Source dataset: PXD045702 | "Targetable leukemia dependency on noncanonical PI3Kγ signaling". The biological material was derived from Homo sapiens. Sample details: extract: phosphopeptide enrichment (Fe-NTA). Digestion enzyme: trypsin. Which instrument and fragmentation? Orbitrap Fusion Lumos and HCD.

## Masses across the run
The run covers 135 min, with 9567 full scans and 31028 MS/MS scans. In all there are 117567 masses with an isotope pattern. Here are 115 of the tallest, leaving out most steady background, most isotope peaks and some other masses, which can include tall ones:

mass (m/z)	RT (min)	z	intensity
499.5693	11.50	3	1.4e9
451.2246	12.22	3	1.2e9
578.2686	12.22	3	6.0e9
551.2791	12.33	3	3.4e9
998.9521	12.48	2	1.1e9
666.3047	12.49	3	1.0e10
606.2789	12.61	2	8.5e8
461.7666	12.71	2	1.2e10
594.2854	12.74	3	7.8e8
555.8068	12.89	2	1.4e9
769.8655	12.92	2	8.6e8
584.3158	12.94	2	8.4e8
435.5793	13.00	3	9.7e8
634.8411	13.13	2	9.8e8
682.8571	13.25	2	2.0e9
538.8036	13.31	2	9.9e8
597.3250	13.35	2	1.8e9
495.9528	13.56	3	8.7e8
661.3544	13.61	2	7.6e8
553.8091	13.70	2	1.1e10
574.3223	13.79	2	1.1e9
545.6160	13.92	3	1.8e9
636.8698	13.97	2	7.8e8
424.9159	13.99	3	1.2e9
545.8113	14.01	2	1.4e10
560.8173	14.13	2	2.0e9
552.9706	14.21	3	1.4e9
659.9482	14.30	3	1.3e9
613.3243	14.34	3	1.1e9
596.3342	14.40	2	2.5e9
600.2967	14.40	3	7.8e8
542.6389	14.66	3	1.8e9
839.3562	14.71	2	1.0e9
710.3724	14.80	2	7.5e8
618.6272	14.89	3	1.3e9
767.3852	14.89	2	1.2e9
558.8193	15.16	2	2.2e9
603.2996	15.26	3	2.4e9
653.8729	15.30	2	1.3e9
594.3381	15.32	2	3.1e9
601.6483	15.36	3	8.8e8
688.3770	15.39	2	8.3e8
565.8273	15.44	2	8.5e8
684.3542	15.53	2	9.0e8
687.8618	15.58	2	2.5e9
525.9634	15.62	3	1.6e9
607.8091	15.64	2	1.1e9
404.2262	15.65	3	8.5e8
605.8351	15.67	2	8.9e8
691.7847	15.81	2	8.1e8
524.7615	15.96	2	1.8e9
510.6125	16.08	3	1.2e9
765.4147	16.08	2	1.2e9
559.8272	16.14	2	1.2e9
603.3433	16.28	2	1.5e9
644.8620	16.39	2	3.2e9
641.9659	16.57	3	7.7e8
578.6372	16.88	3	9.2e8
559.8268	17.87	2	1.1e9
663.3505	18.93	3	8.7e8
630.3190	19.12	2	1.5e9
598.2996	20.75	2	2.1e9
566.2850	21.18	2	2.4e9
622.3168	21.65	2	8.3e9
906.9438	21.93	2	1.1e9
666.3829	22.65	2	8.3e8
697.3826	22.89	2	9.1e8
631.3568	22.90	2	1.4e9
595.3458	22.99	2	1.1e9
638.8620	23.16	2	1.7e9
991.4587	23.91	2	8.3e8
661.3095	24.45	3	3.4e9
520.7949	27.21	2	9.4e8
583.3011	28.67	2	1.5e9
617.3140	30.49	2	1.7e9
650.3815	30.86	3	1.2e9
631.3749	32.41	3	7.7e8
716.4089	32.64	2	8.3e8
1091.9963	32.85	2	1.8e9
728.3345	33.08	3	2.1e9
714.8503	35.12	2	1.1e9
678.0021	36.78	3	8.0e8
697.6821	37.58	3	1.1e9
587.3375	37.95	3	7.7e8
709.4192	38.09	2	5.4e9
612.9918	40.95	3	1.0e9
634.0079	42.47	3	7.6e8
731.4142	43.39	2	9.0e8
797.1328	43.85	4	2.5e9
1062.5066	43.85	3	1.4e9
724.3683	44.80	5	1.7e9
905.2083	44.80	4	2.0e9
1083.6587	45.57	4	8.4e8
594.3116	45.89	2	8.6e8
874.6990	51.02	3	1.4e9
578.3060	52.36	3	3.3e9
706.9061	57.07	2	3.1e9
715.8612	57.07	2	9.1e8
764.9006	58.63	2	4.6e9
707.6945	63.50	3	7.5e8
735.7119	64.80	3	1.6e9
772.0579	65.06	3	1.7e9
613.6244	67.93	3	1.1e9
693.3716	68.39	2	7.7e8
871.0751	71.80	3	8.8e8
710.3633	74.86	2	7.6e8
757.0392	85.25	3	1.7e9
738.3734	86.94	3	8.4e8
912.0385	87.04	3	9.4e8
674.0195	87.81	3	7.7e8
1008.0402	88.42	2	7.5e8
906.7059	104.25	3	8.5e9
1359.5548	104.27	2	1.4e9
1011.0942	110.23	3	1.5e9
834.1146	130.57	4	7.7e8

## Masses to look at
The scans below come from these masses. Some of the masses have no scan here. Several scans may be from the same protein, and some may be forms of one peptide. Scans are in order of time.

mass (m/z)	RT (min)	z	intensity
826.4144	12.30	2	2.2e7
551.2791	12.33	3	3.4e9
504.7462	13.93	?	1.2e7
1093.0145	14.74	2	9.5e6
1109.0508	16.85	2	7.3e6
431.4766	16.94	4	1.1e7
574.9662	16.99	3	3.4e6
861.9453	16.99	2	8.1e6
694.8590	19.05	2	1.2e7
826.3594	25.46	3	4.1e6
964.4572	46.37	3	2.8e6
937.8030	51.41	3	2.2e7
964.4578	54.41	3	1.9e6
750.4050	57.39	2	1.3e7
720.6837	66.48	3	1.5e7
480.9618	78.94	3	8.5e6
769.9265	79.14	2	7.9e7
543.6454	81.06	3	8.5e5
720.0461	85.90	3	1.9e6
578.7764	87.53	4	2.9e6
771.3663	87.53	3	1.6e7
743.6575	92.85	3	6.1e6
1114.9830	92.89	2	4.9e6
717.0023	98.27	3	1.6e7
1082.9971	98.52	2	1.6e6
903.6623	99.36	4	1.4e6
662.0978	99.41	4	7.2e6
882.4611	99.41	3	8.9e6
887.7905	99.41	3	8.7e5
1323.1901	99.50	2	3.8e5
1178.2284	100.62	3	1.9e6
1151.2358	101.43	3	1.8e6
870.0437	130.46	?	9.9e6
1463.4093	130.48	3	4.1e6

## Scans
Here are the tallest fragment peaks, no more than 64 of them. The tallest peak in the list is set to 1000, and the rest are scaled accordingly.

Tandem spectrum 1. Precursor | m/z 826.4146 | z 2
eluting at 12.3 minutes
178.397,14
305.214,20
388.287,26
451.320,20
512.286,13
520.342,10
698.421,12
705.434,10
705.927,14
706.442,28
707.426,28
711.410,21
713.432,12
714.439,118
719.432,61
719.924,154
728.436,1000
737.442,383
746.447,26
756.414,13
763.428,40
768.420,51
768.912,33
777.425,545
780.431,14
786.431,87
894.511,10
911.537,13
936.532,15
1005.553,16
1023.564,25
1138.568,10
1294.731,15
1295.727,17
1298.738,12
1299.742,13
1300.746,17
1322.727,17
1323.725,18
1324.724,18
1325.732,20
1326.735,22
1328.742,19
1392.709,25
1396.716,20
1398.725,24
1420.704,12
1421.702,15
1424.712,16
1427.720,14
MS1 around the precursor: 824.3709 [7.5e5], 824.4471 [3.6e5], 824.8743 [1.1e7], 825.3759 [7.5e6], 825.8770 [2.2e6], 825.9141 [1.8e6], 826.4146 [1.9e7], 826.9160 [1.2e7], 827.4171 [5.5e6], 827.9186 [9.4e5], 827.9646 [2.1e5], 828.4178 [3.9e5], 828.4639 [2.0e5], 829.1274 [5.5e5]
Fragment matches: 305.214 -> intact tag, 451.320 -> y1, 520.342 -> y2-H3PO4, 711.410 -> b3, 756.414 -> y3-H2O, 777.425 -> precursor-H3PO4 2+, 780.431 -> b4-H3PO4, 936.532 -> b5-H3PO4
Shortlist:
  [TMTpro]-SRYS[Phospho]RS[Phospho]K[TMTpro] | 85%
  [TMTpro]-S[Phospho]RYSRS[Phospho]K[TMTpro] | 10%
The peaks do not settle the modification site.
Source protein: Serine/arginine-rich splicing factor 2 (SRSF2, Q01130)

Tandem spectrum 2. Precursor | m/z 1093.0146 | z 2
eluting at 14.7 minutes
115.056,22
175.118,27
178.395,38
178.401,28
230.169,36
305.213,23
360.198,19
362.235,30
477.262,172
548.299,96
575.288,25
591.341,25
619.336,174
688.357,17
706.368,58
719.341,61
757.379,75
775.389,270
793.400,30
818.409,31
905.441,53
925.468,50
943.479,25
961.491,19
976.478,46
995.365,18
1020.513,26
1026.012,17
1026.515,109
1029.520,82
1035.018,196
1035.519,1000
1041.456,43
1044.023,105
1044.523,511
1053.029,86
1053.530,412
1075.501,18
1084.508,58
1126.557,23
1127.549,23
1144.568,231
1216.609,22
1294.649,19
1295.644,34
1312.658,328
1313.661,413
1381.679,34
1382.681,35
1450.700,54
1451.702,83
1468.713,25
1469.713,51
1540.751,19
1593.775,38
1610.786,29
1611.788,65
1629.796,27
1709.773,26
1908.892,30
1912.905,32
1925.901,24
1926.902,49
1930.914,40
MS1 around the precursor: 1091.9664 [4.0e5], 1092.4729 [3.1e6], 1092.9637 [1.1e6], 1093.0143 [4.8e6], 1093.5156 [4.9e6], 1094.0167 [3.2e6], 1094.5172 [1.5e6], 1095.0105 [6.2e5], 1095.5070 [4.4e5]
Fragment matches: 175.118 -> y1, 305.213 -> intact tag, 360.198 -> y4, 362.235 -> b1, 477.262 -> b2, 548.299 -> b3, 575.288 -> y6, 591.341 -> a4, 619.336 -> b4, 688.357 -> b5-H2O, 706.368 -> b5, 719.341 -> y8, 775.389 -> b6-H3PO4, 818.409 -> y9, 905.441 -> y10, 943.479 -> b8-H3PO4, 976.478 -> y11, 1041.456 -> b8, 1044.023 -> precursor-H3PO4 2+, 1084.508 -> precursor-NH3 2+, 1126.557 -> y13-H2O, 1127.549 -> y13-NH3, 1144.568 -> y13, 1294.649 -> y15-H2O, 1312.658 -> y15, 1313.661 -> y15 M+1, 1381.679 -> y16-H3PO4, 1382.681 -> y16-H3PO4 M+1, 1468.713 -> y17-H3PO4, 1610.786 -> y19-H3PO4
Shortlist:
  [TMTpro]-GDAASS[Phospho]PAPAASVGSSQGGAR | 99%
Source protein: Chromosome transmission fidelity protein 18 homolog (CHTF18, Q8WVB6)

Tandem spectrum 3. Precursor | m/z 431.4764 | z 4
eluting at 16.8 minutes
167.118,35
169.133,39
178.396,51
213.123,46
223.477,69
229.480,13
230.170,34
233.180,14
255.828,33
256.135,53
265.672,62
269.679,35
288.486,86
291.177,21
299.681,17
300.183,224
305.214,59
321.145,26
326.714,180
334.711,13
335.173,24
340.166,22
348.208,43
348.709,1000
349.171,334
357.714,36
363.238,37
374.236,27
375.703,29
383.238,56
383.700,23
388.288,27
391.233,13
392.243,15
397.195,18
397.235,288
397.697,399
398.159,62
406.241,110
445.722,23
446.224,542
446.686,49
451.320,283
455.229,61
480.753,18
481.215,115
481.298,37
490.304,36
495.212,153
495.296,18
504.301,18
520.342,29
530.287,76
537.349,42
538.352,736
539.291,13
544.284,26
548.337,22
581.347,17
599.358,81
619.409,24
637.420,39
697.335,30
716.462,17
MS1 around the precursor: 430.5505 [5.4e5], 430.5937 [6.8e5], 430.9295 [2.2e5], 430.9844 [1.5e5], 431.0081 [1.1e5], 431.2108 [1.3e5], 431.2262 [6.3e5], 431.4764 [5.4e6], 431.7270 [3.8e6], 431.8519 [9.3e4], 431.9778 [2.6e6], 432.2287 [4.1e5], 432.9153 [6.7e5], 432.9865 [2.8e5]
Fragment matches: 265.672 -> b2-H3PO4 2+, 269.679 -> y2 2+, 305.214 -> intact tag, 349.171 -> b3-H3PO4 2+, 391.233 -> int. PPPV, 397.697 -> b4-H3PO4 2+, 398.159 -> b3 2+, 446.224 -> b5-H3PO4 2+, 446.686 -> b4 2+, 451.320 -> y1, 495.212 -> b5 2+, 520.342 -> y2-H2O, 538.352 -> y2, 539.291 -> y7-H2O 2+, 544.284 -> b7-H3PO4 2+, 619.409 -> y3-H2O, 637.420 -> y3, 697.335 -> b3-H3PO4, 716.462 -> y4-H2O
Shortlist:
  [TMTpro]-S[Phospho]RS[Phospho]PPPVSK[TMTpro] | 99%
Source protein: Serine/arginine-rich splicing factor 2 (SRSF2, Q01130)

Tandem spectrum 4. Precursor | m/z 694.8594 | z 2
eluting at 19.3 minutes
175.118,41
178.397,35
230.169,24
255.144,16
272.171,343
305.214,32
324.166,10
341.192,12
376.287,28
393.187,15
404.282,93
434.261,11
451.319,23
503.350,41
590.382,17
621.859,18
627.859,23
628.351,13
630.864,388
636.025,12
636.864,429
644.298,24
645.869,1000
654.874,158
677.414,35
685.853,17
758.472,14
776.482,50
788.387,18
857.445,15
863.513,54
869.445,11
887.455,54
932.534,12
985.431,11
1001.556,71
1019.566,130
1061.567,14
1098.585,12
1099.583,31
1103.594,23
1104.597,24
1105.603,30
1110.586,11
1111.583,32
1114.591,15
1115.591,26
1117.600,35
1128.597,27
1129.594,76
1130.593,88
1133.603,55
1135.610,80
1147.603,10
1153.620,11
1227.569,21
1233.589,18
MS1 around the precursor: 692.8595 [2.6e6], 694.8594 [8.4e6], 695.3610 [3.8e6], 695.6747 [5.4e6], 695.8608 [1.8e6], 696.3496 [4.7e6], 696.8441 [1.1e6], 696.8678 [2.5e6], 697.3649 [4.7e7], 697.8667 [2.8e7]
Fragment matches: 175.118 -> y1, 255.144 -> y2-NH3, 272.171 -> y2, 305.214 -> intact tag, 341.192 -> y3-H3PO4, 376.287 -> a1, 404.282 -> b1, 503.350 -> b2, 590.382 -> b3, 645.869 -> precursor-H3PO4 2+, 677.414 -> b4, 685.853 -> precursor-H2O 2+, 758.472 -> b5-H2O, 776.482 -> b5, 788.387 -> y8-H3PO4, 863.513 -> b6, 887.455 -> y9-H3PO4, 932.534 -> b7-H2O, 985.431 -> y9, 1019.566 -> b8-H3PO4
Shortlist:
  [TMTpro]-VVSSVSSS[Phospho]PR | 90%
  [TMTpro]-VVSSVSS[Phospho]SPR | 5%
The peaks do not settle the modification site.
Source protein: Lysine-specific demethylase 5A (KDM5A, P29375)

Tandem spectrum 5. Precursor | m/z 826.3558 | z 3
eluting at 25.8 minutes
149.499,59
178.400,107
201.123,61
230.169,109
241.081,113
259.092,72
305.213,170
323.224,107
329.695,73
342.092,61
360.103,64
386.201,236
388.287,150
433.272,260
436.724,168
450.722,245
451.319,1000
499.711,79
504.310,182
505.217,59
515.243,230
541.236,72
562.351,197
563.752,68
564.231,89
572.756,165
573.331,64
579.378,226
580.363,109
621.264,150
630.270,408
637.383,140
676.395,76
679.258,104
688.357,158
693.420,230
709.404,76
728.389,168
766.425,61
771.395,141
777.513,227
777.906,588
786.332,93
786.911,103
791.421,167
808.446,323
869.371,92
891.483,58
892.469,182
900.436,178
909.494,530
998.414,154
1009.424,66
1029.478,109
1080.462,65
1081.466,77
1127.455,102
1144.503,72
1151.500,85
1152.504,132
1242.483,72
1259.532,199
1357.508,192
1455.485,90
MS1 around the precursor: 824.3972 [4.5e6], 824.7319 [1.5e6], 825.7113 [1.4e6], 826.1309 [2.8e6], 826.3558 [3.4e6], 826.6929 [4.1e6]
Fragment matches: 241.081 -> int. EE-H2O, 259.092 -> int. EE, 305.213 -> intact tag, 342.092 -> int. EDD-H2O, 360.103 -> int. EDD, 433.272 -> b1, 451.319 -> y1, 504.310 -> b2, 562.351 -> y2-NH3, 573.331 -> b3-H3PO4, 579.378 -> y2, 676.395 -> y3-NH3, 688.357 -> b4-H3PO4, 693.420 -> y3, 786.332 -> b4, 791.421 -> y4-NH3, 808.446 -> y4, 869.371 -> b5-H3PO4, 891.483 -> y5-H2O, 892.469 -> y5-NH3, 909.494 -> y5, 998.414 -> b6-H3PO4, 1127.455 -> b7-H3PO4, 1242.483 -> b8-H3PO4, 1357.508 -> b9-H3PO4, 1455.485 -> b9
Shortlist:
  [TMTpro]-QAS[Phospho]DT[Phospho]EEDDITDNQK[TMTpro] | 99%
Source protein: Ubinuclein-2 (UBN2, Q6ZU65)

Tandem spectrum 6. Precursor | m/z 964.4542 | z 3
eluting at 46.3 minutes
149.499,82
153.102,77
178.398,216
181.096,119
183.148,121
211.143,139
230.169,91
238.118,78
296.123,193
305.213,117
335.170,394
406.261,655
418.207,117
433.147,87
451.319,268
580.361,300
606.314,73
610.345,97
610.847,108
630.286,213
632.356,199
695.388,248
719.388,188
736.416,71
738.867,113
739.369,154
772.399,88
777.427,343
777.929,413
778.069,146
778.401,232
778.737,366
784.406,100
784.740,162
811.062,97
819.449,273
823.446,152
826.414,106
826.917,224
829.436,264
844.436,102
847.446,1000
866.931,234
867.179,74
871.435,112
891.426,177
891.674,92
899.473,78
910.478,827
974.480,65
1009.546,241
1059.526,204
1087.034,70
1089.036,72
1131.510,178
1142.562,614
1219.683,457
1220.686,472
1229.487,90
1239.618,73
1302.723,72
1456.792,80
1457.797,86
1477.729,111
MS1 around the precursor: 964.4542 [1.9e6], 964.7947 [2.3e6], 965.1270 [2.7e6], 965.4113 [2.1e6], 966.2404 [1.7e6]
Fragment matches: 183.148 -> int. PL-CO, 211.143 -> int. PL, 305.213 -> intact tag, 406.261 -> b1, 433.147 -> int. T[Phospho]PPG, 451.319 -> y1, 580.361 -> y2, 610.345 -> y8 2+, 610.847 -> y8 2+ M+1, 632.356 -> b3, 695.388 -> y3, 719.388 -> b4, 777.427 -> y12-H3PO4 2+, 777.929 -> y12-H3PO4 2+ M+1, 819.449 -> a5, 823.446 -> y4, 826.414 -> y12 2+, 829.436 -> b5-H2O, 847.446 -> b5, 910.478 -> y5, 1009.546 -> y6, 1059.526 -> b7, 1142.562 -> b8-H3PO4, 1219.683 -> y8, 1220.686 -> y8 M+1, 1239.618 -> b9-H3PO4, 1302.723 -> y9-H3PO4, 1456.792 -> y11-H3PO4, 1457.797 -> y11-H3PO4 M+1
Shortlist:
  [TMTpro]-TPESQPDT[Phospho]PPGT[Phospho]PLVSQDEK[TMTpro] | 99%
Source protein: Bifunctional polynucleotide phosphatase/kinase (PNKP, Q96T60)

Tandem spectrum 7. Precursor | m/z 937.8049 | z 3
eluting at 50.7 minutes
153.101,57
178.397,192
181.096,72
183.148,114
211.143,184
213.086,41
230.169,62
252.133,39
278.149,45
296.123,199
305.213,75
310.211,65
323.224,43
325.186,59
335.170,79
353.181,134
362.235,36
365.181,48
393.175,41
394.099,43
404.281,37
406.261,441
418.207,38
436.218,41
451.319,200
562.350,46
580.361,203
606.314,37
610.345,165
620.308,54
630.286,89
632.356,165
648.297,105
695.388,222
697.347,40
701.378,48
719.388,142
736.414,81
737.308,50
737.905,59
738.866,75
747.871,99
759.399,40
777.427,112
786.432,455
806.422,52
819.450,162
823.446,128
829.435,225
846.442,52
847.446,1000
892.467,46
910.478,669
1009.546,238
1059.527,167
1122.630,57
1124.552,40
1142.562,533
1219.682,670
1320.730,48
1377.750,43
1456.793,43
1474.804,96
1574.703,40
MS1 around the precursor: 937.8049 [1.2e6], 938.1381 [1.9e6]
Relative to scan 6, the neutral mass is about 79.95 Da lighter. The peaks in common include that scan's y1, y2, y3, y4, y5, y6, y8 and y8 2+. Moved by the same mass, divided by the ion's charge: scan 6's y12 2+ to 786.432.
Fragment matches: 183.148 -> int. PL-CO, 211.143 -> int. PL, 213.086 -> int. PD, 252.133 -> int. PPG, 305.213 -> intact tag, 310.211 -> int. PLV, 353.181 -> int. PPGT, 394.099 -> int. PDT[Phospho], 406.261 -> b1, 451.319 -> y1, 562.350 -> y2-H2O, 580.361 -> y2, 610.345 -> y8 2+, 632.356 -> b3, 695.388 -> y3, 701.378 -> b4-H2O, 719.388 -> b4, 737.905 -> y11 2+, 777.427 -> y12-H2O 2+, 786.432 -> y12 2+, 806.422 -> y4-NH3, 819.450 -> a5, 823.446 -> y4, 829.435 -> b5-H2O, 847.446 -> b5, 892.467 -> y5-H2O, 910.478 -> y5, 1009.546 -> y6, 1059.527 -> b7, 1122.630 -> y7, 1142.562 -> b8-H3PO4, 1219.682 -> y8, 1320.730 -> y9, 1377.750 -> y10, 1456.793 -> y11-H2O, 1474.804 -> y11, 1574.703 -> b12-H2O
Shortlist:
  [TMTpro]-TPESQPDT[Phospho]PPGTPLVSQDEK[TMTpro] | 99%
Source protein: Bifunctional polynucleotide phosphatase/kinase (PNKP, Q96T60)

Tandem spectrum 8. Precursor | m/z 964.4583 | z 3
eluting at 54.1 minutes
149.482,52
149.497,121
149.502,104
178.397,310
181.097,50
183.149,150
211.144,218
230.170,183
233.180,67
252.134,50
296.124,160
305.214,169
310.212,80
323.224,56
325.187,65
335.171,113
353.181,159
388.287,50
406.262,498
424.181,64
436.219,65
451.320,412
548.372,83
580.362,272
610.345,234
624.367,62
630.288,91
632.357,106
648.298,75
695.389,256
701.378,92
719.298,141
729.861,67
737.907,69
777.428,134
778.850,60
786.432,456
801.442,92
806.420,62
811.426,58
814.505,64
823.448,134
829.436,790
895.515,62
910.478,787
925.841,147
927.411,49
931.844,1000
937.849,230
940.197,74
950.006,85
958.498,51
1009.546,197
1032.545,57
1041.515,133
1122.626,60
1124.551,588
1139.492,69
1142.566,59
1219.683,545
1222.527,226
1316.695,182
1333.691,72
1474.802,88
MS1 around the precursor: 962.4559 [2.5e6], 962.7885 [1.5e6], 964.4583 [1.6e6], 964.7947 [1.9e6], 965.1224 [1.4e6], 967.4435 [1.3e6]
The same precursor as scan 6, but 8 min later. A modification may sit on another residue here, which would move the fragments between the two sites. Recurring here: that scan's y1, y2, y3, y4, y5, y6, y8 and y8 2+.
Fragment matches: 183.149 -> int. PL-CO, 211.144 -> int. PL, 252.134 -> int. PPG, 305.214 -> intact tag, 310.212 -> int. PLV, 353.181 -> int. PPGT, 406.262 -> b1, 451.320 -> y1, 580.362 -> y2, 610.345 -> y8 2+, 632.357 -> b3, 695.389 -> y3, 701.378 -> b4-H3PO4, 737.907 -> y11 2+, 777.428 -> y12-H2O 2+, 786.432 -> y12 2+, 806.420 -> y4-NH3, 823.448 -> y4, 829.436 -> b5-H3PO4, 910.478 -> y5, 927.411 -> b5, 1009.546 -> y6, 1041.515 -> b7-H3PO4, 1122.626 -> y7, 1139.492 -> b7, 1219.683 -> y8, 1222.527 -> b8-H3PO4, 1474.802 -> y11
Shortlist:
  [TMTpro]-TPES[Phospho]QPDT[Phospho]PPGTPLVSQDEK[TMTpro] | 98%
Source protein: Bifunctional polynucleotide phosphatase/kinase (PNKP, Q96T60)

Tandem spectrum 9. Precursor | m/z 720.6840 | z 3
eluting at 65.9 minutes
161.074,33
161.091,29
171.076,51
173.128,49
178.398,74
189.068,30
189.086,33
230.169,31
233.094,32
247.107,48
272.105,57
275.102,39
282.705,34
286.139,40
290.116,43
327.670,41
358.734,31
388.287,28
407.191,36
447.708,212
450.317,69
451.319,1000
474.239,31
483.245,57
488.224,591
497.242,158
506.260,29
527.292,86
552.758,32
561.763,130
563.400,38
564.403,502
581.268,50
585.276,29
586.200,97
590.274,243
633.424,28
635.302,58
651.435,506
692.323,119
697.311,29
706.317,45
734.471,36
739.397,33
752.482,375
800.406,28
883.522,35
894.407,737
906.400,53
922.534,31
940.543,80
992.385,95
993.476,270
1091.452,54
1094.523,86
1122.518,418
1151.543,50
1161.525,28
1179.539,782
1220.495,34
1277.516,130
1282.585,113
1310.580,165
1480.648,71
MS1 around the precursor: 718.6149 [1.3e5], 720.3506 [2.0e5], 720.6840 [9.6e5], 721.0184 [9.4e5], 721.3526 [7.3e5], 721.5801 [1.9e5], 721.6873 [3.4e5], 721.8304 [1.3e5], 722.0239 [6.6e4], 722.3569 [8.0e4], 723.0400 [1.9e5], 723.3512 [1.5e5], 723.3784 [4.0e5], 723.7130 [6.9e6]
Fragment matches: 161.074 -> int. GM-CO, 161.091 -> int. TS-CO, 171.076 -> int. TS-H2O, 189.068 -> int. GM, 189.086 -> int. TS, 233.094 -> int. MT, 272.105 -> int. GMT-H2O, 275.102 -> b2-H3PO4, 282.705 -> y2 2+, 286.139 -> int. VEG, 290.116 -> int. GMT, 407.191 -> int. PPPD, 447.708 -> b8-H3PO4 2+, 451.319 -> y1, 488.224 -> b4-H3PO4, 497.242 -> b9-H3PO4 2+, 506.260 -> int. PPPDV, 561.763 -> b10-H3PO4 2+, 564.403 -> y2, 585.276 -> b5-H3PO4, 586.200 -> b4, 590.274 -> b11-H3PO4 2+, 633.424 -> y3-H2O, 635.302 -> int. PPPDVE, 651.435 -> y3, 706.317 -> b13-H3PO4 2+, 734.471 -> y4-H2O, 739.397 -> y11 2+, 752.482 -> y4, 883.522 -> y5, 894.407 -> b8-H3PO4, 922.534 -> y6-H2O, 940.543 -> y6, 992.385 -> b8, 993.476 -> b9-H3PO4, 1091.452 -> b9, 1122.518 -> b10-H3PO4, 1179.539 -> b11-H3PO4, 1220.495 -> b10, 1277.516 -> b11, 1310.580 -> b12-H3PO4
Shortlist:
  [Acetyl]-S[Phospho]YGRPPPDVEGMTSLK[TMTpro] | 99%
Source protein: Serine/arginine-rich splicing factor 2 (SRSF2, Q01130)

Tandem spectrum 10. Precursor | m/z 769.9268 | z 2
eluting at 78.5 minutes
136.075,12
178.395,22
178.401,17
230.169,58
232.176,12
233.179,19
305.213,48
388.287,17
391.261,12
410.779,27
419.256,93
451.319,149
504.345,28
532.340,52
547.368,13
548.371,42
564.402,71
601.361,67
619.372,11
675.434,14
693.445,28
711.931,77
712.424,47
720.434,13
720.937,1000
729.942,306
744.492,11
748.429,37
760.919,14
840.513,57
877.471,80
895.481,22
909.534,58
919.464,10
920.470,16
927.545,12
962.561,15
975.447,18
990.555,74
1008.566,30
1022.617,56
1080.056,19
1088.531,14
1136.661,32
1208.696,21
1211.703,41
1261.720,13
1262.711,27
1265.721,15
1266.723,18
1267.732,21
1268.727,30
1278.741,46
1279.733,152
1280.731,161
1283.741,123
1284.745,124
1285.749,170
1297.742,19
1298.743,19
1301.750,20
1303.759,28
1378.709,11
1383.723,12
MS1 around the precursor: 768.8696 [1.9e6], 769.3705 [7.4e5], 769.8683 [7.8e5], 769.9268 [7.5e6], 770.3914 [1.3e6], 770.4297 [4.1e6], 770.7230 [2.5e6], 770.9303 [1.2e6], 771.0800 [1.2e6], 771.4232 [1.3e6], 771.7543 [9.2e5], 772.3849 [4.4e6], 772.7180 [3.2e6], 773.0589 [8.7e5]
Fragment matches: 305.213 -> intact tag, 391.261 -> a1, 419.256 -> b1, 451.319 -> y1, 504.345 -> a2, 532.340 -> b2, 564.402 -> y2, 601.361 -> b3-H3PO4, 675.434 -> y3-H2O, 693.445 -> y3, 720.937 -> precursor-H3PO4 2+, 748.429 -> b4-H3PO4, 760.919 -> precursor-H2O 2+, 840.513 -> y4, 877.471 -> b5-H3PO4, 909.534 -> y5-H3PO4, 975.447 -> b5, 990.555 -> b6-H3PO4, 1022.617 -> y6-H3PO4, 1088.531 -> b6
Shortlist:
  [TMTpro]-NLS[Phospho]FEIK[TMTpro] | 99%
Source protein: Tyrosine-protein phosphatase non-receptor type 12 (PTPN12, Q05209)

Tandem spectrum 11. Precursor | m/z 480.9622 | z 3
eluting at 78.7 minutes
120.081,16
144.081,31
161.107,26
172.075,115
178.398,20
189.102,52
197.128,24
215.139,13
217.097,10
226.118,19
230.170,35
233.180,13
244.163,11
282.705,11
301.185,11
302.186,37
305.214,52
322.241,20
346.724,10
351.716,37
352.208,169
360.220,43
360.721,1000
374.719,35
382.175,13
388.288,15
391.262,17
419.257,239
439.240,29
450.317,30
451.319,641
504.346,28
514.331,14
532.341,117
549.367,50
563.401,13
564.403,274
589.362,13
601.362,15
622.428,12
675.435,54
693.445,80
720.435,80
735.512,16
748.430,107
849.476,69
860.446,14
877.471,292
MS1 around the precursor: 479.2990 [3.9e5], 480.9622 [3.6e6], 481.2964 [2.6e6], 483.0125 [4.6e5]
Compared with scan 10, this peptide measures about 97.97 Da lighter. Shared peaks include scan 10's b1, b2, y1, y2 and y3. Moved by the same mass: scan 10's b5 to 877.471.
Fragment matches: 120.081 -> immonium F, 189.102 -> int. S[Dehydrated]F-CO, 217.097 -> int. S[Dehydrated]F, 282.705 -> y2 2+, 305.214 -> intact tag, 391.262 -> a1, 419.257 -> b1, 451.319 -> y1, 504.346 -> a2, 514.331 -> b2-H2O, 532.341 -> b2, 564.403 -> y2, 601.362 -> b3, 675.435 -> y3-H2O, 693.445 -> y3, 720.435 -> a4, 748.430 -> b4, 849.476 -> a5, 860.446 -> b5-NH3, 877.471 -> b5
Shortlist:
  [TMTpro]-NLS[Dehydrated]FEIK[TMTpro] | 90%
Source protein: Tyrosine-protein phosphatase non-receptor type 12 (PTPN12, Q05209)

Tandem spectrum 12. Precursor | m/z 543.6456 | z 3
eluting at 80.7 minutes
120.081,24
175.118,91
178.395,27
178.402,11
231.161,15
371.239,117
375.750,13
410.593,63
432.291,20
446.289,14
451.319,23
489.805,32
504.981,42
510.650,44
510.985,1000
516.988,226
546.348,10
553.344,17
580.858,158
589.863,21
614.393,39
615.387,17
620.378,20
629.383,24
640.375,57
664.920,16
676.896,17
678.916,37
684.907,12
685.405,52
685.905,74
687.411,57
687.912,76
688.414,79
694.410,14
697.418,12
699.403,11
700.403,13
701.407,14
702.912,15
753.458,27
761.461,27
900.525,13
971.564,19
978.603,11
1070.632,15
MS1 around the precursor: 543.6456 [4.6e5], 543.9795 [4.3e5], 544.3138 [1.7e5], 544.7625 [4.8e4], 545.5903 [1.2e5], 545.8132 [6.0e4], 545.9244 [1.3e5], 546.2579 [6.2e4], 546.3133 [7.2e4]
Fragment matches: 120.081 -> immonium F, 175.118 -> y1, 231.161 -> b1 2+, 371.239 -> y3, 446.289 -> b5 2+, 489.805 -> b6 2+, 510.985 -> precursor-H3PO4 3+, 546.348 -> b7 2+, 553.344 -> y5-H3PO4, 580.858 -> b8-H3PO4 2+, 614.393 -> b3-NH3, 629.383 -> b9-H3PO4 2+, 640.375 -> y6-H3PO4, 678.916 -> b10-H3PO4 2+, 753.458 -> y7-H3PO4, 761.461 -> b4-NH3, 900.525 -> y8-H3PO4, 971.564 -> y9-H3PO4, 978.603 -> b6, 1070.632 -> y10-H3PO4
Shortlist:
  [TMTpro]-RVAFISLS[Phospho]PVR | 99%
Source protein: Ubinuclein-2 (UBN2, Q6ZU65)

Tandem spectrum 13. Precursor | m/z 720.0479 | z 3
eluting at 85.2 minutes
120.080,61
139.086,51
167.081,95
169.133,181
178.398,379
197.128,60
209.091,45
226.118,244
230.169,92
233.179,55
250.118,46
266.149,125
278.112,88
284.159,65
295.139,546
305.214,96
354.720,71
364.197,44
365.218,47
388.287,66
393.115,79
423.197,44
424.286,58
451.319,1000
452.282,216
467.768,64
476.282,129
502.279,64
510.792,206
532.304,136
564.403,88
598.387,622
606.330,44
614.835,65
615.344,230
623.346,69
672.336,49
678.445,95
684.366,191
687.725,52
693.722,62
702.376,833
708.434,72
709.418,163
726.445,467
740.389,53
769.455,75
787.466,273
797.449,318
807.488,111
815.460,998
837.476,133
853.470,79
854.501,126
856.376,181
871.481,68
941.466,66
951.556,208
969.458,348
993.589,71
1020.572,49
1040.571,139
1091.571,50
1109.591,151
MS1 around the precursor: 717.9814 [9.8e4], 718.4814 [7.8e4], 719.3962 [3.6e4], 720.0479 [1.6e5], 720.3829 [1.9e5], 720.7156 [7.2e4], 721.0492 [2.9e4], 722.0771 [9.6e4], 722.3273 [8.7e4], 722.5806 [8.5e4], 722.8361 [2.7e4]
Fragment matches: 120.080 -> immonium F, 226.118 -> int. PQ, 305.214 -> intact tag, 393.115 -> int. PQS[Phospho], 424.286 -> a1, 451.319 -> y1, 452.282 -> b1, 467.768 -> y5-NH3 2+, 476.282 -> y5 2+, 510.792 -> y6-H3PO4 2+, 598.387 -> y2, 615.344 -> b2, 623.346 -> y8-H3PO4 2+, 672.336 -> y8 2+, 684.366 -> b3-H2O, 702.376 -> b3, 708.434 -> y3-H2O, 709.418 -> y3-NH3, 726.445 -> y3, 787.466 -> a4, 797.449 -> b4-H2O, 815.460 -> b4, 837.476 -> y4-NH3, 854.501 -> y4, 951.556 -> y5, 1020.572 -> y6-H3PO4, 1040.571 -> b6, 1109.591 -> b7-H3PO4
Shortlist:
  [TMTpro]-FYSLPQS[Phospho]PQQFK[TMTpro] | 99%
Source protein: Aspartate--tRNA ligase, mitochondrial (DARS2, Q6PI48)

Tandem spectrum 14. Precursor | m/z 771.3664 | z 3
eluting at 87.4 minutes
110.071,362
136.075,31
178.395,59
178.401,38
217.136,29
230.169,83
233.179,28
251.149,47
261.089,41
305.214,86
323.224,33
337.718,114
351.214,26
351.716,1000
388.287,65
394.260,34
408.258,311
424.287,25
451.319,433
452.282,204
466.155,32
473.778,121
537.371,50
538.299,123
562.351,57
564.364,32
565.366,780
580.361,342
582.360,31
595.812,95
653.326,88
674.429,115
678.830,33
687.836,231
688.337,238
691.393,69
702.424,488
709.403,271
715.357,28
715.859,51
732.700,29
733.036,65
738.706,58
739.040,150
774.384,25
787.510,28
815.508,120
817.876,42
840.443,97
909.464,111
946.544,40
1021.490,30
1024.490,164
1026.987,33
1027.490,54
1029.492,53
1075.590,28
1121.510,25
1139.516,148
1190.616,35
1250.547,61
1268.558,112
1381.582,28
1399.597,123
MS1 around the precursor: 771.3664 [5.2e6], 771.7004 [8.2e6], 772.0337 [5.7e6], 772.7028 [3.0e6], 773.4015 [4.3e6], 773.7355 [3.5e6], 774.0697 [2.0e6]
Fragment matches: 110.071 -> immonium H, 251.149 -> int. LH, 261.089 -> int. ME, 305.214 -> intact tag, 351.716 -> b3 2+, 408.258 -> b4 2+, 424.287 -> a1, 451.319 -> y1, 452.282 -> b1, 473.778 -> b5 2+, 537.371 -> a2, 538.299 -> b6 2+, 562.351 -> y2-H2O, 565.366 -> b2, 580.361 -> y2, 595.812 -> b7 2+, 653.326 -> b8 2+, 674.429 -> a3, 687.836 -> b9-H3PO4 2+, 688.337 -> b9-H3PO4 2+ M+1, 691.393 -> y3-H2O, 702.424 -> b3, 709.403 -> y3, 738.706 -> precursor-H3PO4 3+, 739.040 -> precursor-H3PO4 3+ M+1, 787.510 -> a4, 815.508 -> b4, 817.876 -> b11-H3PO4 2+, 840.443 -> y4, 909.464 -> y5-H3PO4, 946.544 -> b5, 1024.490 -> y6-H3PO4, 1075.590 -> b6, 1139.516 -> y7-H3PO4, 1190.616 -> b7, 1268.558 -> y8-H3PO4, 1399.597 -> y9-H3PO4
Shortlist:
  [TMTpro]-FLHIMEDDS[Phospho]MEEK[TMTpro] | 99%
Source protein: Lysine-specific demethylase 5A (KDM5A, P29375)

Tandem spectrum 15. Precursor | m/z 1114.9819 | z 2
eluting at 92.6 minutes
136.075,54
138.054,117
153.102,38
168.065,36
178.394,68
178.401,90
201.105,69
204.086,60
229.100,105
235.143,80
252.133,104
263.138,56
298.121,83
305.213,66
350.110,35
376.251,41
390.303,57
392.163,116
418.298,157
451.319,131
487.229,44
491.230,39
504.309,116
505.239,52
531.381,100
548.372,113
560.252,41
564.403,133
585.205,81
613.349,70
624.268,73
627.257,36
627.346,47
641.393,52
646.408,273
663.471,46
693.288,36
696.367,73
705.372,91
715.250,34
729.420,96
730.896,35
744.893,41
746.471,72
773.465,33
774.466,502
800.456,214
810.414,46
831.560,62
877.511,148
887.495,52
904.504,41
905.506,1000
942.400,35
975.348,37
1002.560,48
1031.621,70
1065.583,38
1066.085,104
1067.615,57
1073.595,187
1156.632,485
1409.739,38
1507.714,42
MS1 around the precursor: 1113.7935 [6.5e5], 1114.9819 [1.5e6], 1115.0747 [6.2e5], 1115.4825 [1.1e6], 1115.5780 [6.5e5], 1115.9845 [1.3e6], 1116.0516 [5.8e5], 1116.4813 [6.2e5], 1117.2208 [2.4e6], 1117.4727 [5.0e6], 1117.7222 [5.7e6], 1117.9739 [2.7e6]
Fragment matches: 136.075 -> immonium Y, 201.105 -> int. MP-CO, 229.100 -> int. MP, 235.143 -> int. YV-CO, 263.138 -> int. YV, 305.213 -> intact tag, 350.110 -> int. PAT[Phospho], 390.303 -> a1, 392.163 -> int. PMY, 418.298 -> b1, 491.230 -> int. PMYV, 531.381 -> b2, 624.268 -> y5, 646.408 -> b3, 693.288 -> y6-H3PO4, 746.471 -> a4, 774.466 -> b4, 877.511 -> a5, 887.495 -> b5-H2O, 905.506 -> b5, 975.348 -> y8, 1002.560 -> b6, 1073.595 -> b7, 1156.632 -> b8-H3PO4, 1507.714 -> b11-H3PO4
Shortlist:
  [TMTpro]-ILDQMPAT[Phospho]PSS[Phospho]PMYVD | 90%
  [TMTpro]-ILDQMPAT[Phospho]PS[Phospho]SPMYVD | 10%
The peaks do not settle the modification site.
Source protein: Dual specificity mitogen-activated protein kinase kinase 4 (MAP2K4, P45985)

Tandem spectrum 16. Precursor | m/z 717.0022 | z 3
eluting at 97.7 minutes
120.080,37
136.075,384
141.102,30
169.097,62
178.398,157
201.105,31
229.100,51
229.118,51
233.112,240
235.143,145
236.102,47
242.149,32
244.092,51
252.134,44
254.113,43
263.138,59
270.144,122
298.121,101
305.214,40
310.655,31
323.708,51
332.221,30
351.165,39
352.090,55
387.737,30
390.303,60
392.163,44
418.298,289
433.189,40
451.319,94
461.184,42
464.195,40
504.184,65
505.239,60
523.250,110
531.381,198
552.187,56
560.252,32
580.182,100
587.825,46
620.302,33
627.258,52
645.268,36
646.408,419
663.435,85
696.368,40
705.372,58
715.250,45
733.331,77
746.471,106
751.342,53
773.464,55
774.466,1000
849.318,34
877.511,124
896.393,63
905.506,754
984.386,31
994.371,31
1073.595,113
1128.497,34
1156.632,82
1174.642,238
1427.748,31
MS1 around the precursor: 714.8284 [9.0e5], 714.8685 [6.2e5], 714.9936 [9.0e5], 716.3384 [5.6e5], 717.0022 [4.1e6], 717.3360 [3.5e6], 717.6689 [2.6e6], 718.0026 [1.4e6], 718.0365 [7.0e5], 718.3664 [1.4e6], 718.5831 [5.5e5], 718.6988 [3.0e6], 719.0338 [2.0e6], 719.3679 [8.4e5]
Against scan 15, the neutral mass is about 79.96 Da lighter. Shared peaks include that scan's b1, b2, b3, b4, b5 and b7.
Fragment matches: 136.075 -> immonium Y, 141.102 -> int. PA-CO, 169.097 -> int. PA, 201.105 -> int. MP-CO, 229.100 -> int. MP, 229.118 -> int. LD, 233.112 -> y2, 235.143 -> int. YV-CO, 244.092 -> int. DQ, 252.134 -> int. PAT-H2O, 263.138 -> int. YV, 270.144 -> int. PAT, 305.214 -> intact tag, 352.090 -> int. PSS[Phospho], 390.303 -> a1, 392.163 -> int. PMY, 418.298 -> b1, 531.381 -> b2, 580.182 -> int. PSS[Phospho]PM, 646.408 -> b3, 746.471 -> a4, 774.466 -> b4, 877.511 -> a5, 905.506 -> b5, 1073.595 -> b7, 1156.632 -> b8-H2O, 1174.642 -> b8, 1427.748 -> b11-H3PO4
Shortlist:
  [TMTpro]-ILDQMPATPSS[Phospho]PMYVD | 75%
  [TMTpro]-ILDQMPATPS[Phospho]SPMYVD | 20%
The peaks do not settle the modification site.
Source protein: Dual specificity mitogen-activated protein kinase kinase 4 (MAP2K4, P45985)

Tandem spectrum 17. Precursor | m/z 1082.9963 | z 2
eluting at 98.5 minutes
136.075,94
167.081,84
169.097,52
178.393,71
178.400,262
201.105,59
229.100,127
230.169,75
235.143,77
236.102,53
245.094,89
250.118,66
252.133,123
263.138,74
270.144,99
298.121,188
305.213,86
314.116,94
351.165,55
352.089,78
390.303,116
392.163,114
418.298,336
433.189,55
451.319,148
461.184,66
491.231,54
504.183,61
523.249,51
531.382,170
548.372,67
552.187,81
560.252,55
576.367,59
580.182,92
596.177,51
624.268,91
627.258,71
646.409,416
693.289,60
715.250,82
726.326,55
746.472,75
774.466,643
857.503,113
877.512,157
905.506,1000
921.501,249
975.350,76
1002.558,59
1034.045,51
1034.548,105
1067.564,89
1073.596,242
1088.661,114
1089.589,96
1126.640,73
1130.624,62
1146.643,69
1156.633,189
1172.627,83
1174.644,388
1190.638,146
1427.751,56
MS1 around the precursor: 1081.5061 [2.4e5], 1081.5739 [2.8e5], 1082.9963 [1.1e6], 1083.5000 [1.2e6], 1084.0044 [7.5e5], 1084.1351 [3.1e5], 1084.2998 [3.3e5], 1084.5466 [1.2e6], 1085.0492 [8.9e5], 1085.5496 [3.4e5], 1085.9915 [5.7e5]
Compared with scan 15, the neutral mass is about 63.97 Da lighter. Recurring here: that scan's b1, b2, b3, b4, b5, b6 and b7.
Fragment matches: 136.075 -> immonium Y, 169.097 -> int. PA, 201.105 -> int. MP-CO, 229.100 -> int. MP, 235.143 -> int. YV-CO, 245.094 -> int. PM[Oxidation], 252.133 -> int. PAT-H2O, 263.138 -> int. YV, 270.144 -> int. PAT, 305.213 -> intact tag, 352.089 -> int. PSS[Phospho], 390.303 -> a1, 418.298 -> b1, 531.382 -> b2, 596.177 -> int. PSS[Phospho]PM[Oxidation], 646.409 -> b3, 746.472 -> a4, 774.466 -> b4, 877.512 -> a5, 905.506 -> b5, 1002.558 -> b6, 1073.596 -> b7, 1146.643 -> a8, 1156.633 -> b8-H2O, 1174.644 -> b8, 1427.751 -> b11-H3PO4
Shortlist:
  [TMTpro]-ILDQMPATPSS[Phospho]PM[Oxidation]YVD | 90%
  [TMTpro]-ILDQMPATPS[Phospho]SPM[Oxidation]YVD | 10%
The peaks do not settle the modification site.
Source protein: Dual specificity mitogen-activated protein kinase kinase 4 (MAP2K4, P45985)

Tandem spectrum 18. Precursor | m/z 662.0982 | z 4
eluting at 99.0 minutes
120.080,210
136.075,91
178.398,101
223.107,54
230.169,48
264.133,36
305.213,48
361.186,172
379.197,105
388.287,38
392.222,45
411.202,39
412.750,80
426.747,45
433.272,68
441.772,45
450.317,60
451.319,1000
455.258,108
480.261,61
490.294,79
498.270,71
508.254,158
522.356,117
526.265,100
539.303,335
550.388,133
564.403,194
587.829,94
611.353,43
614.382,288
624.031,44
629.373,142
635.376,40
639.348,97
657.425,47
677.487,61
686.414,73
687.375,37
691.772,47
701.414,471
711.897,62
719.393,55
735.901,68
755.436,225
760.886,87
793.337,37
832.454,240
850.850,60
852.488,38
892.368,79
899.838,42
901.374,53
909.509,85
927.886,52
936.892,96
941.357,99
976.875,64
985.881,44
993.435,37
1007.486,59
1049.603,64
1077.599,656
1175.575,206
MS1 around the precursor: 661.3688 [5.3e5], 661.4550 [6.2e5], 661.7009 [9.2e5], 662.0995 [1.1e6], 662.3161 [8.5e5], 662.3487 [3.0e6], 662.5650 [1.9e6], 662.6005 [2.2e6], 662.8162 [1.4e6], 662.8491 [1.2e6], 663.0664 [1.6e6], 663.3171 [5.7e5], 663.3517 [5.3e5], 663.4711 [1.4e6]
Fragment matches: 120.080 -> immonium F, 136.075 -> immonium Y, 305.213 -> intact tag, 379.197 -> int. PPPS, 433.272 -> b1, 451.319 -> y1, 490.294 -> b2, 526.265 -> int. PPPSF, 614.382 -> y2, 639.348 -> int. PPPSFI, 686.414 -> b4, 687.375 -> y9 2+, 701.414 -> y3, 735.901 -> y10 2+, 755.436 -> b5-H3PO4, 832.454 -> y4, 852.488 -> b6-H3PO4, 909.509 -> b7-H3PO4, 1007.486 -> b7, 1077.599 -> b9-H3PO4, 1175.575 -> b9
Shortlist:
  [TMTpro]-QGPVS[Phospho]PGPAPPPSFIMSYK[TMTpro] | 99%
Source protein: Lysine-specific demethylase 5A (KDM5A, P29375)

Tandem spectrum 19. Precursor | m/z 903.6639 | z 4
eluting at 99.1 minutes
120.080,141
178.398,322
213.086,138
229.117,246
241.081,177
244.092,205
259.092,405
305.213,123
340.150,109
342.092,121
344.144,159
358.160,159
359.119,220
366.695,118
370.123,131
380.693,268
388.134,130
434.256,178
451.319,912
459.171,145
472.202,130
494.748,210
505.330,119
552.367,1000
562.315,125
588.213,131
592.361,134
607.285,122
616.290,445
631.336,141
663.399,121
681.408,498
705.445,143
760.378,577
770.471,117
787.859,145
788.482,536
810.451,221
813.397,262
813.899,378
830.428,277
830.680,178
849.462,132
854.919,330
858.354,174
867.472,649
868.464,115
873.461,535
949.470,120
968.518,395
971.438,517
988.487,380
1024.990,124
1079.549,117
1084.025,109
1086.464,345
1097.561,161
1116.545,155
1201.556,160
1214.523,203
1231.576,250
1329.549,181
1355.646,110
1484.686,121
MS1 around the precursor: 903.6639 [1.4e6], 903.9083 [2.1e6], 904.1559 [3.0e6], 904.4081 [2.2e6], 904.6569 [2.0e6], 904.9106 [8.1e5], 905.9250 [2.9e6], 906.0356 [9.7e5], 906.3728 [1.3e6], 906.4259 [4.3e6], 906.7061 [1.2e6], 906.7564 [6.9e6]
Fragment matches: 120.080 -> immonium F, 305.213 -> intact tag, 505.330 -> b2, 592.361 -> b3, 705.445 -> b4, 788.482 -> b5-H3PO4, 813.397 -> y14 2+, 813.899 -> y14 2+ M+1, 854.919 -> y15-H3PO4 2+, 949.470 -> y8, 1201.556 -> y10
Shortlist:
  [TMTpro]-TVSLT[Phospho]PS[Phospho]PTTQVET[Phospho]PDLVDHDNTSPLFR | 65%
Source protein: Tyrosine-protein phosphatase non-receptor type 12 (PTPN12, Q05209), if the peptide is right

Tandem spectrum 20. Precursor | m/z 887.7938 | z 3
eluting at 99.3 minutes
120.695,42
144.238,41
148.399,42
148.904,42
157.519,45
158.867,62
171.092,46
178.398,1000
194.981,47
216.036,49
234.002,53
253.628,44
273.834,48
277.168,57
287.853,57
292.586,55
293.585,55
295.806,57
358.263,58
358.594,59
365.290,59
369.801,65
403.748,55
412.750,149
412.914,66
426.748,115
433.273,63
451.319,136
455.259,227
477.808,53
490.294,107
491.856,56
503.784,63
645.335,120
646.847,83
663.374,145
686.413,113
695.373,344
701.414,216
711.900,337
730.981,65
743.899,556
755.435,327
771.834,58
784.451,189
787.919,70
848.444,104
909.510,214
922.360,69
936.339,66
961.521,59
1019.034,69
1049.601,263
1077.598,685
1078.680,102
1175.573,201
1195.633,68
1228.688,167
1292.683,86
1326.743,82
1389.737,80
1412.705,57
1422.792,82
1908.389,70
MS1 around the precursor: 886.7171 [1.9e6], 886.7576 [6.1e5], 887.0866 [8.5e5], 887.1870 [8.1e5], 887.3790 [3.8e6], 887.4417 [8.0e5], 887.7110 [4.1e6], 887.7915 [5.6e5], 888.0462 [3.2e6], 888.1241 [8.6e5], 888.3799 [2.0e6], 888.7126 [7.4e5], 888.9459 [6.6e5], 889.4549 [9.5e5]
Relative to scan 18, the neutral mass is about 16.00 Da heavier. Shared peaks include that scan's b1, b2, b4, b9, y1 and y3. Shifted by that mass, divided by the ion's charge: scan 18's y4 to 848.444, y9 2+ to 695.373, y10 2+ to 743.899.
Fragment matches: 433.273 -> b1, 451.319 -> y1, 490.294 -> b2, 646.847 -> y8 2+, 663.374 -> y9-CH4SO 2+, 686.413 -> b4, 695.373 -> y9 2+, 701.414 -> y3, 711.900 -> y10-CH4SO 2+, 743.899 -> y10 2+, 755.435 -> b5-H3PO4, 784.451 -> y4-CH4SO, 848.444 -> y4, 909.510 -> b7-H3PO4, 1077.598 -> b9-H3PO4, 1175.573 -> b9, 1195.633 -> y7, 1228.688 -> y8-CH4SO, 1292.683 -> y8, 1389.737 -> y9, 1422.792 -> y10-CH4SO
Shortlist:
  [TMTpro]-QGPVS[Phospho]PGPAPPPSFIM[Oxidation]SYK[TMTpro] | 99%
Source protein: Lysine-specific demethylase 5A (KDM5A, P29375)

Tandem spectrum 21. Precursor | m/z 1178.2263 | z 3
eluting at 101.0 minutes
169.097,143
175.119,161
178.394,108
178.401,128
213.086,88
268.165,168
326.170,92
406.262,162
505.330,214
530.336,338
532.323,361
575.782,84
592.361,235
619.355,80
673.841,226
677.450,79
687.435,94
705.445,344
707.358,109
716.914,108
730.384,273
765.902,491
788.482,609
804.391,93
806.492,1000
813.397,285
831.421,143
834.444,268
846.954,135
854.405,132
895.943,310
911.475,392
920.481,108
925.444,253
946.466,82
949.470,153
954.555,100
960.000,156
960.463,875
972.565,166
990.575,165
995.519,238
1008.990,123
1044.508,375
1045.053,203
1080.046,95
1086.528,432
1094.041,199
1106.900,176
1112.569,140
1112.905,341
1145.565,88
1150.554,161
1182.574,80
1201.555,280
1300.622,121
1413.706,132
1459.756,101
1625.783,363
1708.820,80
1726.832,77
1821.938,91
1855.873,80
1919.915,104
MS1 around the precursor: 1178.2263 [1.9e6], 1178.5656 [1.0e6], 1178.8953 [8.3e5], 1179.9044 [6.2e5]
Fragment matches: 175.119 -> y1, 213.086 -> int. PD, 326.170 -> int. PDL, 406.262 -> b1, 505.330 -> b2, 532.323 -> y4, 592.361 -> b3, 619.355 -> y5, 677.450 -> a4, 687.435 -> b4-H2O, 705.445 -> b4, 707.358 -> y12 2+, 788.482 -> b5-H2O, 804.391 -> y14-H2O 2+, 806.492 -> b5, 813.397 -> y14 2+, 834.444 -> y7, 949.470 -> y8, 972.565 -> b7-H3PO4, 1086.528 -> y9, 1182.574 -> y21-H3PO4 2+, 1201.555 -> y10, 1300.622 -> y11, 1413.706 -> y12, 1625.783 -> y14, 1708.820 -> y15-H2O, 1726.832 -> y15, 1855.873 -> y16
Shortlist:
  [TMTpro]-TVSLTPS[Phospho]PTT[Phospho]QVETPDLVDHDNTSPLFR isolated at M+1 | 40%
  [TMTpro]-TVSLTPS[Phospho]PT[Phospho]TQVETPDLVDHDNTSPLFR isolated at M+1 | 35%
  [TMTpro]-TVSLTPS[Phospho]PTTQVET[Phospho]PDLVDHDNTSPLFR isolated at M+1 | 10%
  [TMTpro]-TVSLTPSPT[Phospho]T[Phospho]QVETPDLVDHDNTSPLFR isolated at M+1 | 10%
The peaks do not settle the modification site.
Source protein: Tyrosine-protein phosphatase non-receptor type 12 (PTPN12, Q05209)

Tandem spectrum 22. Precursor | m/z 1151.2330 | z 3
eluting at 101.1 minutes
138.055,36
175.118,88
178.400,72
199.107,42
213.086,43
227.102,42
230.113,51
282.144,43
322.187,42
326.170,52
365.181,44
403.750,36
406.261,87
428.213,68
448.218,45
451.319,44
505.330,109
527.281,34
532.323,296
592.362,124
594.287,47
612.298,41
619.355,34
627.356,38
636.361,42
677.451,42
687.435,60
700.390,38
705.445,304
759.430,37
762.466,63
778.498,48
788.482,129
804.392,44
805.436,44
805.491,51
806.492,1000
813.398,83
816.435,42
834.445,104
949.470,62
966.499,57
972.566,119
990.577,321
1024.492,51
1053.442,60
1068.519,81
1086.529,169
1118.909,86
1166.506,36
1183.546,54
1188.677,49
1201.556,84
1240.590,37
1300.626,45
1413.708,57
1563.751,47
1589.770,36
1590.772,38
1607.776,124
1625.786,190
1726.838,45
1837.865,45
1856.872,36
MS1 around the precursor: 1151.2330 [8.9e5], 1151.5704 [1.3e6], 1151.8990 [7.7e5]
Fragment matches: 175.118 -> y1, 199.107 -> int. TP, 213.086 -> int. PD, 282.144 -> int. PSP, 322.187 -> y2, 326.170 -> int. PDL, 406.261 -> b1, 505.330 -> b2, 532.323 -> y4, 592.362 -> b3, 619.355 -> y5, 677.451 -> a4, 687.435 -> b4-H2O, 705.445 -> b4, 778.498 -> a5, 788.482 -> b5-H2O, 804.392 -> y14-H2O 2+, 806.492 -> b5, 813.398 -> y14 2+, 816.435 -> y7-H2O, 834.445 -> y7, 949.470 -> y8, 972.566 -> b7-H2O, 990.577 -> b7, 1068.519 -> y9-H2O, 1086.529 -> y9, 1183.546 -> y10-H2O, 1188.677 -> b9, 1201.556 -> y10, 1300.626 -> y11, 1413.708 -> y12, 1607.776 -> y14-H2O, 1625.786 -> y14, 1726.838 -> y15, 1837.865 -> y16-H2O
Shortlist:
  [TMTpro]-TVSLTPSPTT[Phospho]QVETPDLVDHDNTSPLFR | 85%
  [TMTpro]-TVSLTPSPT[Phospho]TQVETPDLVDHDNTSPLFR | 5%
The peaks do not settle the modification site.
Source protein: Tyrosine-protein phosphatase non-receptor type 12 (PTPN12, Q05209)

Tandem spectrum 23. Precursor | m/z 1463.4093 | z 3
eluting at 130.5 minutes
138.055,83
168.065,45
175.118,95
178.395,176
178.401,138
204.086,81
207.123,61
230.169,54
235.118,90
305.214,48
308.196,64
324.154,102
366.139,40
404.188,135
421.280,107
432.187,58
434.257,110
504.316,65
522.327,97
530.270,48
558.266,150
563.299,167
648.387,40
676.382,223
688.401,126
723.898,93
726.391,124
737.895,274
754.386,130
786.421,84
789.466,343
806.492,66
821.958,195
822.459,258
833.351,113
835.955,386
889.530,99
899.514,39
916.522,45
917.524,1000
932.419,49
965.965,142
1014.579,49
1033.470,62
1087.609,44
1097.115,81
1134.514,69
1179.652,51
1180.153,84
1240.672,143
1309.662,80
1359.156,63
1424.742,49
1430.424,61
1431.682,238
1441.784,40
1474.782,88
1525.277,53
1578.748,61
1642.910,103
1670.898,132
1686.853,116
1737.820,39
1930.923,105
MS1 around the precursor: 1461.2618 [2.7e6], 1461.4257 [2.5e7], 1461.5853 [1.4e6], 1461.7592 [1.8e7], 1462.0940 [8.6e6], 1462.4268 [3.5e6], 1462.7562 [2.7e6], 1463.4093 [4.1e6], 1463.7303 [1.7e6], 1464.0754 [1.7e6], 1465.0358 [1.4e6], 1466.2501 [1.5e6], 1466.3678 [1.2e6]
Fragment matches: 175.118 -> y1, 207.123 -> int. PH-CO, 235.118 -> int. PH, 305.214 -> intact tag, 308.196 -> int. PPI, 324.154 -> int. PPE, 404.188 -> y3, 421.280 -> int. PPIL, 434.257 -> b1, 504.316 -> int. PVPPI, 558.266 -> int. PPEPH, 563.299 -> b2, 648.387 -> a3, 676.382 -> b3, 737.895 -> b10 2+, 786.421 -> b11 2+, 789.466 -> b4, 833.351 -> y6, 835.955 -> b12 2+, 889.530 -> a5, 899.514 -> b5-H2O, 917.524 -> b5, 932.419 -> y7, 965.965 -> y17 2+, 1014.579 -> b6, 1033.470 -> y8, 1087.609 -> b17-H3PO4 2+, 1134.514 -> y9, 1179.652 -> b19-H3PO4 2+, 1180.153 -> b19-H3PO4 2+ M+1, 1240.672 -> b8, 1309.662 -> y24-H3PO4 2+, 1431.682 -> y12, 1474.782 -> b10, 1578.748 -> y13, 1642.910 -> a12, 1670.898 -> b12, 1930.923 -> y17
Shortlist:
  [TMTpro]-EEILQPPEPHPVPPILT[Phospho]PSPPSAFPTVTTVWQDNDR isolated at M+2 | 50%
  [TMTpro]-EEILQPPEPHPVPPILTPS[Phospho]PPSAFPTVTTVWQDNDR isolated at M+2 | 50%
The peaks do not settle the modification site.
Source protein: Tyrosine-protein phosphatase non-receptor type 12 (PTPN12, Q05209)

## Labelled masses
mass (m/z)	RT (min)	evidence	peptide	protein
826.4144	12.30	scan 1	[TMTpro]-SRYS[Phospho]RS[Phospho]K[TMTpro] (site uncertain)	SRSF2
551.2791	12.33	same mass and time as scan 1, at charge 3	[TMTpro]-SRYS[Phospho]RS[Phospho]K[TMTpro] (site uncertain)	SRSF2
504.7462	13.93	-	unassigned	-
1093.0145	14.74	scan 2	[TMTpro]-GDAASS[Phospho]PAPAASVGSSQGGAR	CHTF18
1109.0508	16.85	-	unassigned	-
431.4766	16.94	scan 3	[TMTpro]-S[Phospho]RS[Phospho]PPPVSK[TMTpro]	SRSF2
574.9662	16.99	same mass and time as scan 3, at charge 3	[TMTpro]-S[Phospho]RS[Phospho]PPPVSK[TMTpro]	SRSF2
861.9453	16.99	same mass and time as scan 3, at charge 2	[TMTpro]-S[Phospho]RS[Phospho]PPPVSK[TMTpro]	SRSF2
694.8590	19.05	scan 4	[TMTpro]-VVSSVSSS[Phospho]PR (site uncertain)	KDM5A
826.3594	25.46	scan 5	[TMTpro]-QAS[Phospho]DT[Phospho]EEDDITDNQK[TMTpro]	UBN2
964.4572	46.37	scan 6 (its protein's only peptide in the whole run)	[TMTpro]-TPESQPDT[Phospho]PPGT[Phospho]PLVSQDEK[TMTpro]	PNKP (rests on one peptide)
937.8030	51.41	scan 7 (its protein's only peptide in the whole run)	[TMTpro]-TPESQPDT[Phospho]PPGTPLVSQDEK[TMTpro]	PNKP (rests on one peptide)
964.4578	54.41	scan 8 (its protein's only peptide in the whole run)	[TMTpro]-TPES[Phospho]QPDT[Phospho]PPGTPLVSQDEK[TMTpro]	PNKP (rests on one peptide)
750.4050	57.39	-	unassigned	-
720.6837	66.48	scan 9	[Acetyl]-S[Phospho]YGRPPPDVEGMTSLK[TMTpro]	SRSF2
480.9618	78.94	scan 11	[TMTpro]-NLS[Dehydrated]FEIK[TMTpro]	PTPN12
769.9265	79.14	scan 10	[TMTpro]-NLS[Phospho]FEIK[TMTpro]	PTPN12
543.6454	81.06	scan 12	[TMTpro]-RVAFISLS[Phospho]PVR	UBN2
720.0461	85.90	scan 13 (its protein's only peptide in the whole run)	[TMTpro]-FYSLPQS[Phospho]PQQFK[TMTpro]	DARS2 (rests on one peptide)
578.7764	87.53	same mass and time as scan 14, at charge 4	[TMTpro]-FLHIMEDDS[Phospho]MEEK[TMTpro]	KDM5A
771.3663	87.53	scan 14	[TMTpro]-FLHIMEDDS[Phospho]MEEK[TMTpro]	KDM5A
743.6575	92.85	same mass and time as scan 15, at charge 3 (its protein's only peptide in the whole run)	[TMTpro]-ILDQMPAT[Phospho]PSS[Phospho]PMYVD (site uncertain)	MAP2K4 (rests on one peptide)
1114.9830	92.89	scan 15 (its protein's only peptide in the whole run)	[TMTpro]-ILDQMPAT[Phospho]PSS[Phospho]PMYVD (site uncertain)	MAP2K4 (rests on one peptide)
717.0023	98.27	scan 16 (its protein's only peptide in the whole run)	[TMTpro]-ILDQMPATPSS[Phospho]PMYVD (site uncertain)	MAP2K4 (rests on one peptide)
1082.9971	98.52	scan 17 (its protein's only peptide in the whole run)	[TMTpro]-ILDQMPATPSS[Phospho]PM[Oxidation]YVD (site uncertain)	MAP2K4 (rests on one peptide)
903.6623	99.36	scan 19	[TMTpro]-TVSLT[Phospho]PS[Phospho]PTTQVET[Phospho]PDLVDHDNTSPLFR (uncertain)	PTPN12, if the peptide is right
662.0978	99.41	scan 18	[TMTpro]-QGPVS[Phospho]PGPAPPPSFIMSYK[TMTpro]	KDM5A
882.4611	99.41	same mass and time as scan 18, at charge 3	[TMTpro]-QGPVS[Phospho]PGPAPPPSFIMSYK[TMTpro]	KDM5A
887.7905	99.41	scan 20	[TMTpro]-QGPVS[Phospho]PGPAPPPSFIM[Oxidation]SYK[TMTpro]	KDM5A
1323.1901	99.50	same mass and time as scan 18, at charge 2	[TMTpro]-QGPVS[Phospho]PGPAPPPSFIMSYK[TMTpro]	KDM5A
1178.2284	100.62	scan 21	[TMTpro]-TVSLTPS[Phospho]PTT[Phospho]QVETPDLVDHDNTSPLFR isolated at M+1 (site uncertain)	PTPN12
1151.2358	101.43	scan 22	[TMTpro]-TVSLTPSPTT[Phospho]QVETPDLVDHDNTSPLFR (site uncertain)	PTPN12
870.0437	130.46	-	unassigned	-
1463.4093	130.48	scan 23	[TMTpro]-EEILQPPEPHPVPPILT[Phospho]PSPPSAFPTVTTVWQDNDR isolated at M+2 (site uncertain)	PTPN12

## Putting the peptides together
- Scans 1, 3 and 9: 3 peptides of Serine/arginine-rich splicing factor 2 (SRSF2, Q01130). These scans cover residues 2-17, 142-148 and 189-197 of its 221 residues.
- Scans 4, 14, 18 and 20: 3 peptides of Lysine-specific demethylase 5A (KDM5A, P29375). These scans cover residues 1324-1333, 1480-1492 and 1662-1680 of its 1690 residues.
- Scans 5 and 12: 2 peptides of Ubinuclein-2 (UBN2, Q6ZU65). These scans cover residues 6-16 and 248-262 of its 1347 residues.
- Scans 10, 11, 21, 22 and 23: 3 peptides of Tyrosine-protein phosphatase non-receptor type 12 (PTPN12, Q05209). These scans cover residues 351-386, 433-439 and 565-592 of its 780 residues. Scan 19 may belong here too.